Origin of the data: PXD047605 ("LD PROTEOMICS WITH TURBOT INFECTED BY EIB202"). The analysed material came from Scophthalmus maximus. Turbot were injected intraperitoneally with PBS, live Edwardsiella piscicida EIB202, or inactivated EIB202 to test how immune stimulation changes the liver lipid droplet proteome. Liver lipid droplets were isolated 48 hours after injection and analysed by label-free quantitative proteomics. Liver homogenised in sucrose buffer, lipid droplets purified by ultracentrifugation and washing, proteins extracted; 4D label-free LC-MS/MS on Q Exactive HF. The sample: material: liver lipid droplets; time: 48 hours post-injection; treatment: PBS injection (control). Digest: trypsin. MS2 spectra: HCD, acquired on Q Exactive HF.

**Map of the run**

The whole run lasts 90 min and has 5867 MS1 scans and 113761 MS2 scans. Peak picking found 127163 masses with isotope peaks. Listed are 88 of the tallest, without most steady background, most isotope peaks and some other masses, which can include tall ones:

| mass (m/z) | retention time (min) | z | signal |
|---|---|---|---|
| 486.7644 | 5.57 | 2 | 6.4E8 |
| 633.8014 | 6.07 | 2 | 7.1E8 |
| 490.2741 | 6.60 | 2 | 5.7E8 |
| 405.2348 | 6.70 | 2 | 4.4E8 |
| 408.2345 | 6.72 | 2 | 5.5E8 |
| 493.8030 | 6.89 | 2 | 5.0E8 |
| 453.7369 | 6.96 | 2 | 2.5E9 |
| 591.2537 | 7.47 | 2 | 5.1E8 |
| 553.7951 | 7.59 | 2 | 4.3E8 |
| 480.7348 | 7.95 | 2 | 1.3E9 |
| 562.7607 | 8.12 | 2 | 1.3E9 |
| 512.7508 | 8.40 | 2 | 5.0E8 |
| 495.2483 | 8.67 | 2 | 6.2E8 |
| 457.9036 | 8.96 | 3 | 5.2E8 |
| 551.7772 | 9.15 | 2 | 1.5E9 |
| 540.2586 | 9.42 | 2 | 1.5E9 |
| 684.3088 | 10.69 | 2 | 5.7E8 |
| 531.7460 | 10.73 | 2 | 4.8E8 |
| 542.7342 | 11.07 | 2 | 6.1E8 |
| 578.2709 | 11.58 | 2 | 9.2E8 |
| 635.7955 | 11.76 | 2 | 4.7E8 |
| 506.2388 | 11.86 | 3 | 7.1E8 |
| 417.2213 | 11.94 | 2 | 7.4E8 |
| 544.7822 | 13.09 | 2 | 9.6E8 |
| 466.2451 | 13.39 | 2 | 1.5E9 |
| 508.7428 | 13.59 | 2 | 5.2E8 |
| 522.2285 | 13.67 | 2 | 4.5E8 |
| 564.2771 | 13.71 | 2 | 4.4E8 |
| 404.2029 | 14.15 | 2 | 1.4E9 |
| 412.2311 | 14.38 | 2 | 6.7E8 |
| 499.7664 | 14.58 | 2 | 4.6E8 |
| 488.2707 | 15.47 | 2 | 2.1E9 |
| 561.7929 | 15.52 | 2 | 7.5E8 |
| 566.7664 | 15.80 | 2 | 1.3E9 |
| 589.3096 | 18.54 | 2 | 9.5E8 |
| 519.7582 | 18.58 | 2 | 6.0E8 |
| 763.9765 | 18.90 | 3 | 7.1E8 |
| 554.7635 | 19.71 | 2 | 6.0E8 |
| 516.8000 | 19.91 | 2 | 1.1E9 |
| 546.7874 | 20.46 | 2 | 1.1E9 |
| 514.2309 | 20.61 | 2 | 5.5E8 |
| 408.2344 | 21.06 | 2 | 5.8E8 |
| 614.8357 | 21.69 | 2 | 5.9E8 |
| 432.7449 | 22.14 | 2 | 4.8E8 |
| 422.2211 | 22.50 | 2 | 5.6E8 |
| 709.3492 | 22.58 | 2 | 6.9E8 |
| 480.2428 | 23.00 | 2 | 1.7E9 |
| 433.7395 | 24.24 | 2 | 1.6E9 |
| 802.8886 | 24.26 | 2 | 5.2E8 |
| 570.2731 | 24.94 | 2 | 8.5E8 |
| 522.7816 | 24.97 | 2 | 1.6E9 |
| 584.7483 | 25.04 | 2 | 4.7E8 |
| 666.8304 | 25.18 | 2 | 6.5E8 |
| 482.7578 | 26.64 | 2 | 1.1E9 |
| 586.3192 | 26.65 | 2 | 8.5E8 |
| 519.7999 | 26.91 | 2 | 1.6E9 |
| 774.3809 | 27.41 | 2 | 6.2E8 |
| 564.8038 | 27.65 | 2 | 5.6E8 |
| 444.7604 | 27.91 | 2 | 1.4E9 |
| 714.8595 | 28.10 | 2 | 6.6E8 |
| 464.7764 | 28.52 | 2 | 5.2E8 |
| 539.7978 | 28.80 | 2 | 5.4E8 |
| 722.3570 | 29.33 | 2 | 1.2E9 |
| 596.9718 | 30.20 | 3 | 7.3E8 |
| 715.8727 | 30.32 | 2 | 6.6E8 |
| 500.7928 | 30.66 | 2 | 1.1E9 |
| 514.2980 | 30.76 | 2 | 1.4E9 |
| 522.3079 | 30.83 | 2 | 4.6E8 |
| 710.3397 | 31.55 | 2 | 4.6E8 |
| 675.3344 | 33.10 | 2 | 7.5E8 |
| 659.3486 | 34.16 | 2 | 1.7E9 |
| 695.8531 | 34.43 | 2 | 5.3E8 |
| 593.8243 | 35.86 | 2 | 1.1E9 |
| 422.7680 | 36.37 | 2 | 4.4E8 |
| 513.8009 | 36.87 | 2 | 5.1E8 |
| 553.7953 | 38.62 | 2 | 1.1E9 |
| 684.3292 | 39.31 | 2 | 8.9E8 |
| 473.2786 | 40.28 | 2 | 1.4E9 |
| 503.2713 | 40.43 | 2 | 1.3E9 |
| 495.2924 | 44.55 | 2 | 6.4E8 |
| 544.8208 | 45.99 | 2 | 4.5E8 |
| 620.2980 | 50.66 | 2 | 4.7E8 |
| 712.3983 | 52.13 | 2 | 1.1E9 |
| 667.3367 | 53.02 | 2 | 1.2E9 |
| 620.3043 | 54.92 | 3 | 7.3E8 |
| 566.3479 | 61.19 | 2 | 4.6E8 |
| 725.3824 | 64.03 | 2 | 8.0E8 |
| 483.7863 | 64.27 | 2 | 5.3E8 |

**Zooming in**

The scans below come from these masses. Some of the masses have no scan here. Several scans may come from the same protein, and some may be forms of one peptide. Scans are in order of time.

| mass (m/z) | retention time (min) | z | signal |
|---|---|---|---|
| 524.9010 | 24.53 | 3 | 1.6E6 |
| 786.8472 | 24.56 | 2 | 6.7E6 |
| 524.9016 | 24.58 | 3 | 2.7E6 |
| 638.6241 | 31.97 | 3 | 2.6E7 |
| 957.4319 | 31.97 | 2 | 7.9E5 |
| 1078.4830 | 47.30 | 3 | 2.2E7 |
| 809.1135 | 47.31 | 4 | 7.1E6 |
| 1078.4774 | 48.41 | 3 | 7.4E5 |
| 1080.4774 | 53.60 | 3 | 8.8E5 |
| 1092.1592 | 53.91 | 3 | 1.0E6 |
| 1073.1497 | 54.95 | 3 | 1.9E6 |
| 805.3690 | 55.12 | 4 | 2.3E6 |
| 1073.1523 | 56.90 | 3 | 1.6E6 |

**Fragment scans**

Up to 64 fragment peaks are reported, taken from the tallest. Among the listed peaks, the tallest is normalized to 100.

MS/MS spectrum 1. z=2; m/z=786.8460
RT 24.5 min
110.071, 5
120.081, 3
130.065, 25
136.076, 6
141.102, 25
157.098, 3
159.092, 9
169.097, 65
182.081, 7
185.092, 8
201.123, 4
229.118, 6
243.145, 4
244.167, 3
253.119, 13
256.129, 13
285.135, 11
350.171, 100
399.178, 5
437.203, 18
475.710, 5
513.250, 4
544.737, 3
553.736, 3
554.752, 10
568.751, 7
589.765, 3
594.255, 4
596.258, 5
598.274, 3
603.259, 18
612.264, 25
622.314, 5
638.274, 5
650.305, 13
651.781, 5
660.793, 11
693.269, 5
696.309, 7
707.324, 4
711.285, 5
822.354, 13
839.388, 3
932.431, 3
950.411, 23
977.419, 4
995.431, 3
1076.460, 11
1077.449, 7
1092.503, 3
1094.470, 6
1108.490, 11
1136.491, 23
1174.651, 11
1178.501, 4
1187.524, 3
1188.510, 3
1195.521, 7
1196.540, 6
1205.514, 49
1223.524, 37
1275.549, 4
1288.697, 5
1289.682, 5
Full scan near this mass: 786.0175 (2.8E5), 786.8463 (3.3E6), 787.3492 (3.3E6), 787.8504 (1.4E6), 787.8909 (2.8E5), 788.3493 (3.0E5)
Plausible peptides:
- VEFHHGDQWSPAY: 0.99
From: Soluble scavenger receptor cysteine-rich domain-containing protein SSC5D (SMAX5B_008157, A0A2U9CTD0)
Peaks accounted for: Imm-H 110.071 | Imm-F 120.081 | Imm-Y 136.076 | int. PA-CO 141.102 | int. SP-CO 157.098 | Imm-W 159.092 | int. PA 169.097 | y1 182.081 | int. SP 185.092 | a2 201.123 | b2 229.118 | y2 253.119 | int. SPA 256.129 | int. FH 285.135 | y3 350.171 | y4 437.203 | b8^2 475.710 | b4 513.250 | b9^2 568.751 | b10-H2O^2 603.259 | b10^2 612.264 | a5 622.314 | b5 650.305 | b11-H2O^2 651.781 | b11^2 660.793 | b12^2 696.309 | b6 707.324 | b7 822.354 | b8 950.411 | a9 1108.490 | b9 1136.491 | a10 1195.521 | b10-H2O 1205.514 | b10 1223.524

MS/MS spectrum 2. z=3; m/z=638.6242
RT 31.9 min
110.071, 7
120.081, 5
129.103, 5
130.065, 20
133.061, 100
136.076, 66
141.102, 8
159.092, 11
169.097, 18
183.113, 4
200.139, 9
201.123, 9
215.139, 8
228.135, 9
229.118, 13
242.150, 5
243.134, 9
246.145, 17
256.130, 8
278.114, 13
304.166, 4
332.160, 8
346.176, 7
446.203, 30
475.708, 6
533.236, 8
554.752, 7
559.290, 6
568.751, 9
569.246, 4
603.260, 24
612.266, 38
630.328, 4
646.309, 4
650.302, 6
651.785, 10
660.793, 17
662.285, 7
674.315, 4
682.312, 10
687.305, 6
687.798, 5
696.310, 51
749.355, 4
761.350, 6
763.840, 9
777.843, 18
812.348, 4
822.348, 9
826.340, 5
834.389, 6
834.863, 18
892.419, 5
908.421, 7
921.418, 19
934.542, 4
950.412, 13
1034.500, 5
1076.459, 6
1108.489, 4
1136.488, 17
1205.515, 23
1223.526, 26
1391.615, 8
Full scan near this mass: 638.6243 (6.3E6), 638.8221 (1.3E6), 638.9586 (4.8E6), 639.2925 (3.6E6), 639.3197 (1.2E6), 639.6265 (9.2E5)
Compared with scan 1, this peptide measures about 341.17 Da heavier. The peaks in common include scan 1's b8, b8^2, b9, b9^2, b10, b10^2, b11^2 and b12^2.
Plausible peptides:
- VEFHHGDQWSPAYNLN: 0.99
From: Soluble scavenger receptor cysteine-rich domain-containing protein SSC5D (SMAX5B_008157, A0A2U9CTD0)
Peaks accounted for: Imm-H 110.071 | Imm-F 120.081 | y1 133.061 | Imm-Y 136.076 | int. PA-CO 141.102 | Imm-W 159.092 | int. PA 169.097 | a2 201.123 | y2-H2O 228.135 | b2 229.118 | y2 246.145 | int. SPA 256.130 | int. YN 278.114 | int. PAY 332.160 | int. PAYN 446.203 | b8^2 475.708 | int. PAYNL 559.290 | b9^2 568.751 | b10-H2O^2 603.260 | b10^2 612.266 | b5 650.302 | b11-H2O^2 651.785 | b11^2 660.793 | y6-NH3 674.315 | b12-H2O^2 687.305 | b12-NH3^2 687.798 | b12^2 696.310 | y7-NH3 761.350 | b13^2 777.843 | b7 822.348 | b14-NH3^2 826.340 | b14^2 834.863 | b8 950.412 | a9 1108.489 | b9 1136.488 | b10-H2O 1205.515 | b10 1223.526 | b12 1391.615

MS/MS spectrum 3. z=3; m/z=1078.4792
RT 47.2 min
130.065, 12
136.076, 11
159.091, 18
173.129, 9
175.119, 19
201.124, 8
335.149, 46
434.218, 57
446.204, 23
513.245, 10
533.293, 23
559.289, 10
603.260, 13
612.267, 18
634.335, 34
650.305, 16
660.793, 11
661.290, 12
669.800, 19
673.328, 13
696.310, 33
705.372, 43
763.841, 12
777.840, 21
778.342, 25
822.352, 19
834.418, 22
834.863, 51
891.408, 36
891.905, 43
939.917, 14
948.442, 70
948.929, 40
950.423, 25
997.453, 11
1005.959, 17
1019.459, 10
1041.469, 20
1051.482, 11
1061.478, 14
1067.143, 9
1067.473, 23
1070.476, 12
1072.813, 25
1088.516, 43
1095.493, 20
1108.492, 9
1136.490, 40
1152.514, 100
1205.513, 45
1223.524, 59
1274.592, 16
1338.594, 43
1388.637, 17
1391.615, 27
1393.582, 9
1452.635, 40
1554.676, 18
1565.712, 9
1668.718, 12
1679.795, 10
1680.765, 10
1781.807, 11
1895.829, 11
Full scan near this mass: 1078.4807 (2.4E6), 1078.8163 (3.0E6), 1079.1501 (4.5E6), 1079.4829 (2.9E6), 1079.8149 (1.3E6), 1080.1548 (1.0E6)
Compared with scan 2, the neutral mass is about 1319.56 Da heavier. Shared peaks include scan 2's b9, b10, b10^2, b11^2, b12, b12^2, b13^2 and b14^2. Shifted by that mass: that scan's y1 to 1452.635 (y12 here), y2 to 1565.712 (y13 here).
Plausible peptides:
- VEFHHGDQWSPAYNLNWGM[Oxidation]NEATVVC[Carbamidomethyl]R: 0.99
From: Soluble scavenger receptor cysteine-rich domain-containing protein SSC5D (SMAX5B_008157, A0A2U9CTD0)
Peaks accounted for: Imm-Y 136.076 | Imm-W 159.091 | y1 175.119 | a2 201.124 | y2 335.149 | y3 434.218 | int. PAYN 446.204 | b4 513.245 | y4 533.293 | int. PAYNL 559.289 | b10-H2O^2 603.260 | b10^2 612.267 | y5 634.335 | b5 650.305 | b11^2 660.793 | y11-NH3^2 661.290 | y11^2 669.800 | int. PAYNLN 673.328 | b12^2 696.310 | y6 705.372 | b13^2 777.840 | b13^2 13C 778.342 | b7 822.352 | y7 834.418 | b14^2 834.863 | b15^2 891.408 | b15^2 13C 891.905 | b16-NH3^2 939.917 | y16-NH3^2 948.929 | b8 950.423 | y17-NH3^2 997.453 | y17^2 1005.959 | b17^2 1041.469 | p-NH3^3 1072.813 | y10-CH4SO 1088.516 | y9 1095.493 | a9 1108.492 | b9 1136.490 | y10 1152.514 | b10-H2O 1205.513 | b10 1223.524 | y11-CH4SO 1274.592 | y11 1338.594 | y12-CH4SO 1388.637 | b12 1391.615 | y12 1452.635 | b13 1554.676 | y13 1565.712 | b14 1668.718 | b15 1781.807 | b16 1895.829

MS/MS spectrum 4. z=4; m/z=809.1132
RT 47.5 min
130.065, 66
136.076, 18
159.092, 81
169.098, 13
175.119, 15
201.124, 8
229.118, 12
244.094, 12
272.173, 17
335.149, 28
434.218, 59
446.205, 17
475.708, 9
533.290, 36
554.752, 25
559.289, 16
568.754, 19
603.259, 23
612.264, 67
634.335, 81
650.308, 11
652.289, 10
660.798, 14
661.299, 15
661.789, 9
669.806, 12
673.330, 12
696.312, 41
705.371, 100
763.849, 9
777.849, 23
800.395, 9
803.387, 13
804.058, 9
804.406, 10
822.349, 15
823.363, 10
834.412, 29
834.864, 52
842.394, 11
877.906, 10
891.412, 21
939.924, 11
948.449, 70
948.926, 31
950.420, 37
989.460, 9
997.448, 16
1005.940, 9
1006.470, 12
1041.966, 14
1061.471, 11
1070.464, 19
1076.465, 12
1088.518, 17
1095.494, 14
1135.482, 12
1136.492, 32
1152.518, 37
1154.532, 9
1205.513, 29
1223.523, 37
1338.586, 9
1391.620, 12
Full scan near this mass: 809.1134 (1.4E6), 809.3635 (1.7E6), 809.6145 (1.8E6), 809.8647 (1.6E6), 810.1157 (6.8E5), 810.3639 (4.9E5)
The same neutral mass as scan 3, at another charge and at about the same time. The peaks in common include scan 3's y4, y5, y6, y7, y9, y10, y11 and y11^2.
Plausible peptides:
- VEFHHGDQWSPAYNLNWGM[Oxidation]NEATVVC[Carbamidomethyl]R: 0.99
From: Soluble scavenger receptor cysteine-rich domain-containing protein SSC5D (SMAX5B_008157, A0A2U9CTD0)
Peaks accounted for: Imm-Y 136.076 | Imm-W 159.092 | int. PA 169.098 | y1 175.119 | a2 201.124 | b2 229.118 | int. DQ 244.094 | y2 335.149 | y3 434.218 | int. PAYN 446.205 | b8^2 475.708 | y4 533.290 | int. PAYNL 559.289 | b9^2 568.754 | b10-H2O^2 603.259 | b10^2 612.264 | y5 634.335 | b5 650.308 | b11-NH3^2 652.289 | b11^2 660.798 | y11-NH3^2 661.299 | y11^2 669.806 | int. PAYNLN 673.330 | b12^2 696.312 | y6 705.371 | b13^2 777.849 | b7 822.349 | y7 834.412 | b14^2 834.864 | b15^2 891.412 | b16-NH3^2 939.924 | y8 948.449 | y16-NH3^2 948.926 | b8 950.420 | y17-NH3^2 997.448 | b18-NH3^2 1061.471 | y10-CH4SO 1088.518 | y9 1095.494 | y10-NH3 1135.482 | b9 1136.492 | y10 1152.518 | b10-H2O 1205.513 | b10 1223.523 | y11 1338.586 | b12 1391.620

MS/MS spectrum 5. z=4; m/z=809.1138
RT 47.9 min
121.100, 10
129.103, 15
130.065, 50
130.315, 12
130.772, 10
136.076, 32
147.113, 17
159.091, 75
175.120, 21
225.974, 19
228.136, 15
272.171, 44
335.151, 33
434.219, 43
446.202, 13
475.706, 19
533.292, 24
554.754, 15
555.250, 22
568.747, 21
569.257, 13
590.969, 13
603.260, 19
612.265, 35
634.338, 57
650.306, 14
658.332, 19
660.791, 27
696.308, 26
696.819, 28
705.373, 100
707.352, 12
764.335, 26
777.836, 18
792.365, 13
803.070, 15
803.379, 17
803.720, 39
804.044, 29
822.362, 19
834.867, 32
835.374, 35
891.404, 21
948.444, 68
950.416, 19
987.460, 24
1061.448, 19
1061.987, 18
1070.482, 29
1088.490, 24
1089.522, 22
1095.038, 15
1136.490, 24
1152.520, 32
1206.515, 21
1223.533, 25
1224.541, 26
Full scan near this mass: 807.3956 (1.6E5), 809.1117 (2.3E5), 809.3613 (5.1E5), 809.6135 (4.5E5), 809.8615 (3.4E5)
Same precursor as scan 4 and at about the same time. The peaks in common include scan 4's y1, y2, y3, y4, y5, y6, y8 and y10.
Plausible peptides:
- VEFHHGDQWSPAYNLNWGM[Oxidation]NEATVVC[Carbamidomethyl]R: 0.99
From: Soluble scavenger receptor cysteine-rich domain-containing protein SSC5D (SMAX5B_008157, A0A2U9CTD0)
Peaks accounted for: Imm-Y 136.076 | Imm-W 159.091 | y1 175.120 | int. NL 228.136 | y2 335.151 | y3 434.219 | int. PAYN 446.202 | b8^2 475.706 | y4 533.292 | b9^2 568.747 | b10-H2O^2 603.260 | b10^2 612.265 | y5 634.338 | b5 650.306 | b11^2 660.791 | b12^2 696.308 | y6 705.373 | b13^2 777.836 | b7 822.362 | b14^2 834.867 | b14^2 13C 835.374 | b15^2 891.404 | y8 948.444 | b8 950.416 | b18-NH3^2 1061.448 | b9 1136.490 | y10 1152.520 | b10-NH3 1206.515 | b10 1223.533 | b10 13C 1224.541

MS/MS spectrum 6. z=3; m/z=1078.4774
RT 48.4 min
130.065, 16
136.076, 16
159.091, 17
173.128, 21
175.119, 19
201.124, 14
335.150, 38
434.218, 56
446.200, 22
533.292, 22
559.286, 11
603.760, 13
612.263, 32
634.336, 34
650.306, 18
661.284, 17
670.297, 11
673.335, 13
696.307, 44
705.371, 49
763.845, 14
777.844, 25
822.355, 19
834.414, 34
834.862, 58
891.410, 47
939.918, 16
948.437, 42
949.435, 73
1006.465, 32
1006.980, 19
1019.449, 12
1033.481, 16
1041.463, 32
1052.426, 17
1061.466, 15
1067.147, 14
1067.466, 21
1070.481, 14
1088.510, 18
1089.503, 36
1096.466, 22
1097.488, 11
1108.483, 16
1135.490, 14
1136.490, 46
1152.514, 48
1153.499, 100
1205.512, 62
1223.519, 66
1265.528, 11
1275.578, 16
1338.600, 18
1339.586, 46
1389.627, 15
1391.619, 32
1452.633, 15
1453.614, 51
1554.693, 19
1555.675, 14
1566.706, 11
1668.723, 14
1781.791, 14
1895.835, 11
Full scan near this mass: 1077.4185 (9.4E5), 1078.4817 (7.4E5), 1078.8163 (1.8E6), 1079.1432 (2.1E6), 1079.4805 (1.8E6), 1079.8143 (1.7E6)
The same precursor as scan 3. Shared peaks include that scan's y3, y4, y5, y6, y7, y10, y11 and y12.
Plausible peptides:
- VEFHHGDQWSPAYNLNWGM[Oxidation]NEATVVC[Carbamidomethyl]R: 0.99
From: Soluble scavenger receptor cysteine-rich domain-containing protein SSC5D (SMAX5B_008157, A0A2U9CTD0)
Peaks accounted for: Imm-Y 136.076 | Imm-W 159.091 | y1 175.119 | a2 201.124 | y2 335.150 | y3 434.218 | int. PAYN 446.200 | y4 533.292 | int. PAYNL 559.286 | b10-NH3^2 603.760 | b10^2 612.263 | y5 634.336 | b5 650.306 | y11-NH3^2 661.284 | int. PAYNLN 673.335 | b12^2 696.307 | y6 705.371 | b13^2 777.844 | b7 822.355 | y7 834.414 | b14^2 834.862 | b15^2 891.410 | b16-NH3^2 939.918 | b16^2 948.437 | b17^2 1041.463 | b18-NH3^2 1061.466 | y10-CH4SO 1088.510 | y10-NH3 1135.490 | b9 1136.490 | y10 1152.514 | b10-H2O 1205.512 | b10 1223.519 | y11 1338.600 | b12 1391.619 | y12 1452.633 | b13 1554.693 | b14 1668.723 | b15 1781.791 | b16 1895.835

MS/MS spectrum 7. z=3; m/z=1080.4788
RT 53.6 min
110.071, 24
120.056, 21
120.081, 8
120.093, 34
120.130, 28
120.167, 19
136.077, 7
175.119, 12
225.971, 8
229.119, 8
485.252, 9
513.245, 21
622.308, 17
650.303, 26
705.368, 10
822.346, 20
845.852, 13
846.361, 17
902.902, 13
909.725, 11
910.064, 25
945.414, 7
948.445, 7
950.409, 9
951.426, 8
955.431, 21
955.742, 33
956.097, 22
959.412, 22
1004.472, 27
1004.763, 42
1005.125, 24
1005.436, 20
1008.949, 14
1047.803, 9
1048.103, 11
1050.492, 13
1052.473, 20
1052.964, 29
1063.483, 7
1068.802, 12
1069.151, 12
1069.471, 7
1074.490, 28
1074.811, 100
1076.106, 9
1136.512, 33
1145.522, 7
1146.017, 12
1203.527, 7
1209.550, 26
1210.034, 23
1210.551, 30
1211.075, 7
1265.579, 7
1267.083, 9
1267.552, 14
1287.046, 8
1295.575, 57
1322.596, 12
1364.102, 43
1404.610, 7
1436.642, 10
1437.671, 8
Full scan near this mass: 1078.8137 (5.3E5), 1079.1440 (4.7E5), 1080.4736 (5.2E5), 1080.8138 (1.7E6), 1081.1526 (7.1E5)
Plausible peptides: unassigned

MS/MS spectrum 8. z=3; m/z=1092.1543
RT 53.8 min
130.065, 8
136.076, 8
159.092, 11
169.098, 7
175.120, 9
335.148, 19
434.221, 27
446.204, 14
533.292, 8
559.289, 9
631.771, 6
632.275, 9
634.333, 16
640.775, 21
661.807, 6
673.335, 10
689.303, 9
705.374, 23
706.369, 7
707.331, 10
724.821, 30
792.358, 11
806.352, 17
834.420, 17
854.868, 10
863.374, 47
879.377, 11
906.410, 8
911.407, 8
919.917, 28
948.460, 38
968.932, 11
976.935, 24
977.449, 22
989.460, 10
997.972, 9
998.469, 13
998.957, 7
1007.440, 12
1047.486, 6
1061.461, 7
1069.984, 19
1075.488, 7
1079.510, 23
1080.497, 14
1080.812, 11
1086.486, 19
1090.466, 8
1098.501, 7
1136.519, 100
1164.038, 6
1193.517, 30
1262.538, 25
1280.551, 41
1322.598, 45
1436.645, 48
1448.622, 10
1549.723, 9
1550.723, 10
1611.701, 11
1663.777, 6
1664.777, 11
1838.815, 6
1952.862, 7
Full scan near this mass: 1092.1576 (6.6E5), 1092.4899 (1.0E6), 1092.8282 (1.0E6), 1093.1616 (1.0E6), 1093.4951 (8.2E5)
Plausible peptides:
- [Carbamidomethyl]-VEFHHGDQWSPAYNLNWGMNEATVVC[Carbamidomethyl]R: 0.30
- VEFHH[Carbamidomethyl]GDQWSPAYNLNWGMNEATVVC[Carbamidomethyl]R: 0.20
- VEFH[Carbamidomethyl]HGDQWSPAYNLNWGMNEATVVC[Carbamidomethyl]R: 0.20
Too few site-determining ions to place the modification firmly.
From: Soluble scavenger receptor cysteine-rich domain-containing protein SSC5D (SMAX5B_008157, A0A2U9CTD0), if the peptide is right
Peaks accounted for, assuming the first: Imm-Y 136.076 | Imm-W 159.092 | int. PA 169.098 | y1 175.120 | y2 335.148 | y3 434.221 | int. PAYN 446.204 | y4 533.292 | int. PAYNL 559.289 | b10-H2O^2 631.771 | b10-NH3^2 632.275 | y5 634.333 | b10^2 640.775 | y11^2 661.807 | int. PAYNLN 673.335 | b11^2 689.303 | y6 705.374 | b5 707.331 | b12^2 724.821 | b13^2 806.352 | y7 834.420 | b14-NH3^2 854.868 | b14^2 863.374 | b7 879.377 | b15-NH3^2 911.407 | b15^2 919.917 | y8 948.460 | b16^2 976.935 | y17-NH3^2 989.460 | y17^2 997.972 | y17^2 13C 998.469 | b8 1007.440 | b17-NH3^2 1061.461 | b17^2 1069.984 | y9 1079.510 | p-NH3^3 1086.486 | b18^2 1098.501 | y10 1136.519 | b9 1193.517 | b10-H2O 1262.538 | b10 1280.551 | y11 1322.598 | y12 1436.645 | b12 1448.622 | y13 1549.723 | y13 13C 1550.723 | b13 1611.701 | y14 1663.777 | y14 13C 1664.777 | b15 1838.815 | b16 1952.862

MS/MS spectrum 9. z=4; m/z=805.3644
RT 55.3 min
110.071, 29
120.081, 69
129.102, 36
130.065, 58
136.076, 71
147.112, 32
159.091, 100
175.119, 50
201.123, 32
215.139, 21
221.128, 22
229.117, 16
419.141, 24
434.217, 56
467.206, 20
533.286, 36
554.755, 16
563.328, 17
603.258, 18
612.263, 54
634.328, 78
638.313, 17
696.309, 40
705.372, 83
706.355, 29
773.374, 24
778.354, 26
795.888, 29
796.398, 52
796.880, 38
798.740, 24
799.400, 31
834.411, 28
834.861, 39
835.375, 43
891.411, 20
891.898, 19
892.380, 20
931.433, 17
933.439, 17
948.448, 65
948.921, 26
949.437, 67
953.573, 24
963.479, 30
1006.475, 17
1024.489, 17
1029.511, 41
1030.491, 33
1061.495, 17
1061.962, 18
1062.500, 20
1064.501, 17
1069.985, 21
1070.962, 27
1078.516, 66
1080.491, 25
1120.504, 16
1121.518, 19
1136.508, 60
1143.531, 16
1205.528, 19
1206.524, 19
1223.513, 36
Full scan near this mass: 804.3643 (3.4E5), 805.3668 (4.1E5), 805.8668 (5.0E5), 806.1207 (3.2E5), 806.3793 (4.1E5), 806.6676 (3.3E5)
Plausible peptides:
- VEFHHGDQWSPAYNLNWGMNEATVVC[Carbamidomethyl]R at M+1: 0.80
- VEFHHGDQWSPAYNLN[Deamidated]WGMNEATVVC[Carbamidomethyl]R: 0.15
Either deamidation, or the instrument picked a heavier isotope.
From: Soluble scavenger receptor cysteine-rich domain-containing protein SSC5D (SMAX5B_008157, A0A2U9CTD0)
Peaks accounted for, assuming the first: Imm-H 110.071 | Imm-F 120.081 | Imm-Y 136.076 | Imm-W 159.091 | y1 175.119 | a2 201.123 | b2 229.117 | y3 434.217 | y4 533.286 | b10-H2O^2 603.258 | b10^2 612.263 | y5 634.328 | b12^2 696.309 | y6 705.372 | y7 834.411 | b14^2 834.861 | b15^2 891.411 | y8-NH3 931.433 | y8 948.448 | y16^2 949.437 | y9-H2O 1061.495 | y9-H2O 13C 1062.500 | b18^2 1069.985 | b10 1223.513

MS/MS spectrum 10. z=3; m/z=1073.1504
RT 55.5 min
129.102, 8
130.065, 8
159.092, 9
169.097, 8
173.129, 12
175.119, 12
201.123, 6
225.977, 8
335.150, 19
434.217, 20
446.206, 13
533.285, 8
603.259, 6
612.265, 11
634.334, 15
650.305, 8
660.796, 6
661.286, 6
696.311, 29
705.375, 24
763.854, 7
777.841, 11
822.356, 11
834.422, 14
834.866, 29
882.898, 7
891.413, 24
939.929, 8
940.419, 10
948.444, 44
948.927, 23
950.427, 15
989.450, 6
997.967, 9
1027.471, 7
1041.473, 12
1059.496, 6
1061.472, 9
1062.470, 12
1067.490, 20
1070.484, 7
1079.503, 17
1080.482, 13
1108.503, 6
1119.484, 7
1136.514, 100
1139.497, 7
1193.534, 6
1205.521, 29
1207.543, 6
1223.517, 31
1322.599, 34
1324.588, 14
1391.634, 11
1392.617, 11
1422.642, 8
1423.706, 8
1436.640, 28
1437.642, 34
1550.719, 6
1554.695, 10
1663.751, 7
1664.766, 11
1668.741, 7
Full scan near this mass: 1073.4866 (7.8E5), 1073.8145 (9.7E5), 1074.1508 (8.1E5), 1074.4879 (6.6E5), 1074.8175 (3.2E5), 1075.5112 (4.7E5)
Compared with scan 6, this peptide measures about 15.98 Da lighter. The peaks in common include scan 6's b17^2, y1, y2, y3, y4, y5, y6 and y7. Moved by the same mass: scan 6's y10 to 1136.514, y11 to 1322.599, y12 to 1436.640.
Plausible peptides:
- VEFHHGDQWSPAYNLNWGMNEATVVC[Carbamidomethyl]R: 0.99
From: Soluble scavenger receptor cysteine-rich domain-containing protein SSC5D (SMAX5B_008157, A0A2U9CTD0)
Peaks accounted for: Imm-W 159.092 | int. PA 169.097 | y1 175.119 | a2 201.123 | y2 335.150 | y3 434.217 | int. PAYN 446.206 | y4 533.285 | b10-H2O^2 603.259 | b10^2 612.265 | y5 634.334 | b5 650.305 | b11^2 660.796 | b12^2 696.311 | y6 705.375 | b13^2 777.841 | b7 822.356 | y7 834.422 | b14^2 834.866 | b15-NH3^2 882.898 | b15^2 891.413 | b16-NH3^2 939.929 | y16-H2O^2 940.419 | y8 948.444 | b8 950.427 | y17-NH3^2 989.450 | y17^2 997.967 | b17^2 1041.473 | y9-H2O 1061.472 | y9-NH3 1062.470 | p-NH3^3 1067.490 | y9 1079.503 | b9-NH3 1119.484 | y10 1136.514 | b10-H2O 1205.521 | b10 1223.517 | y11 1322.599 | b12 1391.634 | b24^2 1392.617 | y12 1436.640 | y12 13C 1437.642 | b13 1554.695 | y14 1663.751 | y14 13C 1664.766 | b14 1668.741

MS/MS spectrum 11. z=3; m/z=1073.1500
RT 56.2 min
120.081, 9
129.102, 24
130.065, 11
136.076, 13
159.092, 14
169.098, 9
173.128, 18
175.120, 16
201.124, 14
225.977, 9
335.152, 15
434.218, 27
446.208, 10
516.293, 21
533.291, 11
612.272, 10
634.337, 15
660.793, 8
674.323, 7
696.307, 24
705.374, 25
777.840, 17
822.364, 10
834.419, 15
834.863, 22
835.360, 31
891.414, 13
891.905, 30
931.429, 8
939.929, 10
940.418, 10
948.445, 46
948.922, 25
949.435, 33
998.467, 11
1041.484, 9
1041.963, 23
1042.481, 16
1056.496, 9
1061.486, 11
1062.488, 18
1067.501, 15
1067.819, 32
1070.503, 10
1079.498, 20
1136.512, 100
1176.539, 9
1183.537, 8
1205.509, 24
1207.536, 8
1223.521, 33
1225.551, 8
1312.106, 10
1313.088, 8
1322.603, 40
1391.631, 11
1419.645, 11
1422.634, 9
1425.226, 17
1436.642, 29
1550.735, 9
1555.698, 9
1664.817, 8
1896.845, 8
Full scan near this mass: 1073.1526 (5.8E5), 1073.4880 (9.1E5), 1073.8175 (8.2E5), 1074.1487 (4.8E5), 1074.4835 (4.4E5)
Same precursor as scan 10. The peaks in common include scan 10's y4, y5, y6, y7, y8, y9, y11 and y12.
Plausible peptides:
- VEFHHGDQWSPAYNLNWGMNEATVVC[Carbamidomethyl]R: 0.99
From: Soluble scavenger receptor cysteine-rich domain-containing protein SSC5D (SMAX5B_008157, A0A2U9CTD0)
Peaks accounted for: Imm-F 120.081 | Imm-Y 136.076 | Imm-W 159.092 | int. PA 169.098 | y1 175.120 | a2 201.124 | y2 335.152 | y3 434.218 | int. PAYN 446.208 | y4 533.291 | b10^2 612.272 | y5 634.337 | b11^2 660.793 | b12^2 696.307 | y6 705.374 | b13^2 777.840 | b7 822.364 | y7 834.419 | b14^2 834.863 | b14^2 13C 835.360 | b15^2 891.414 | y8-NH3 931.429 | b16-NH3^2 939.929 | y16-H2O^2 940.418 | y8 948.445 | y16^2 949.435 | b17^2 1041.484 | y9-H2O 1061.486 | y9-NH3 1062.488 | y9 1079.498 | b9 1136.512 | b10-H2O 1205.509 | b10 1223.521 | y11 1322.603 | b12 1391.631 | y12 1436.642

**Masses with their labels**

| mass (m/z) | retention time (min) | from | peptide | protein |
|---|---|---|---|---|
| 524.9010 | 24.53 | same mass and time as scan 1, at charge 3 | VEFHHGDQWSPAY | Soluble scavenger receptor cysteine-rich domain-containing protein SSC5D (A0A2U9CTD0) |
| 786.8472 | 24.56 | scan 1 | VEFHHGDQWSPAY | Soluble scavenger receptor cysteine-rich domain-containing protein SSC5D (A0A2U9CTD0) |
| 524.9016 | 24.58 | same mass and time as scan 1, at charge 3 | VEFHHGDQWSPAY | Soluble scavenger receptor cysteine-rich domain-containing protein SSC5D (A0A2U9CTD0) |
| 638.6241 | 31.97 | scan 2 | VEFHHGDQWSPAYNLN | Soluble scavenger receptor cysteine-rich domain-containing protein SSC5D (A0A2U9CTD0) |
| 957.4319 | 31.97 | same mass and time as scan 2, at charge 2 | VEFHHGDQWSPAYNLN | Soluble scavenger receptor cysteine-rich domain-containing protein SSC5D (A0A2U9CTD0) |
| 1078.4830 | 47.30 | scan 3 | VEFHHGDQWSPAYNLNWGM[Oxidation]NEATVVC[Carbamidomethyl]R | Soluble scavenger receptor cysteine-rich domain-containing protein SSC5D (A0A2U9CTD0) |
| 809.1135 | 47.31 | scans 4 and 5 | VEFHHGDQWSPAYNLNWGM[Oxidation]NEATVVC[Carbamidomethyl]R | Soluble scavenger receptor cysteine-rich domain-containing protein SSC5D (A0A2U9CTD0) |
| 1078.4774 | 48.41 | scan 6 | VEFHHGDQWSPAYNLNWGM[Oxidation]NEATVVC[Carbamidomethyl]R | Soluble scavenger receptor cysteine-rich domain-containing protein SSC5D (A0A2U9CTD0) |
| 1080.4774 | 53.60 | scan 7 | not assigned | - |
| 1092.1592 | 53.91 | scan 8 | [Carbamidomethyl]-VEFHHGDQWSPAYNLNWGMNEATVVC[Carbamidomethyl]R (only a guess) | Soluble scavenger receptor cysteine-rich domain-containing protein SSC5D (A0A2U9CTD0), if the peptide is right |
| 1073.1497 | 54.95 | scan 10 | VEFHHGDQWSPAYNLNWGMNEATVVC[Carbamidomethyl]R | Soluble scavenger receptor cysteine-rich domain-containing protein SSC5D (A0A2U9CTD0) |
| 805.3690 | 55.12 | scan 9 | VEFHHGDQWSPAYNLNWGMNEATVVC[Carbamidomethyl]R at M+1 (uncertain) | Soluble scavenger receptor cysteine-rich domain-containing protein SSC5D (A0A2U9CTD0) |
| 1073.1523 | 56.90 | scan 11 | VEFHHGDQWSPAYNLNWGMNEATVVC[Carbamidomethyl]R | Soluble scavenger receptor cysteine-rich domain-containing protein SSC5D (A0A2U9CTD0) |

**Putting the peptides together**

- Scans 1, 2, 3, 4, 5, 6, 9, 10 and 11: 3 peptides of Soluble scavenger receptor cysteine-rich domain-containing protein SSC5D (SMAX5B_008157, A0A2U9CTD0). These scans cover residues 777-803 of its 1497 residues. Scan 8 may belong here too.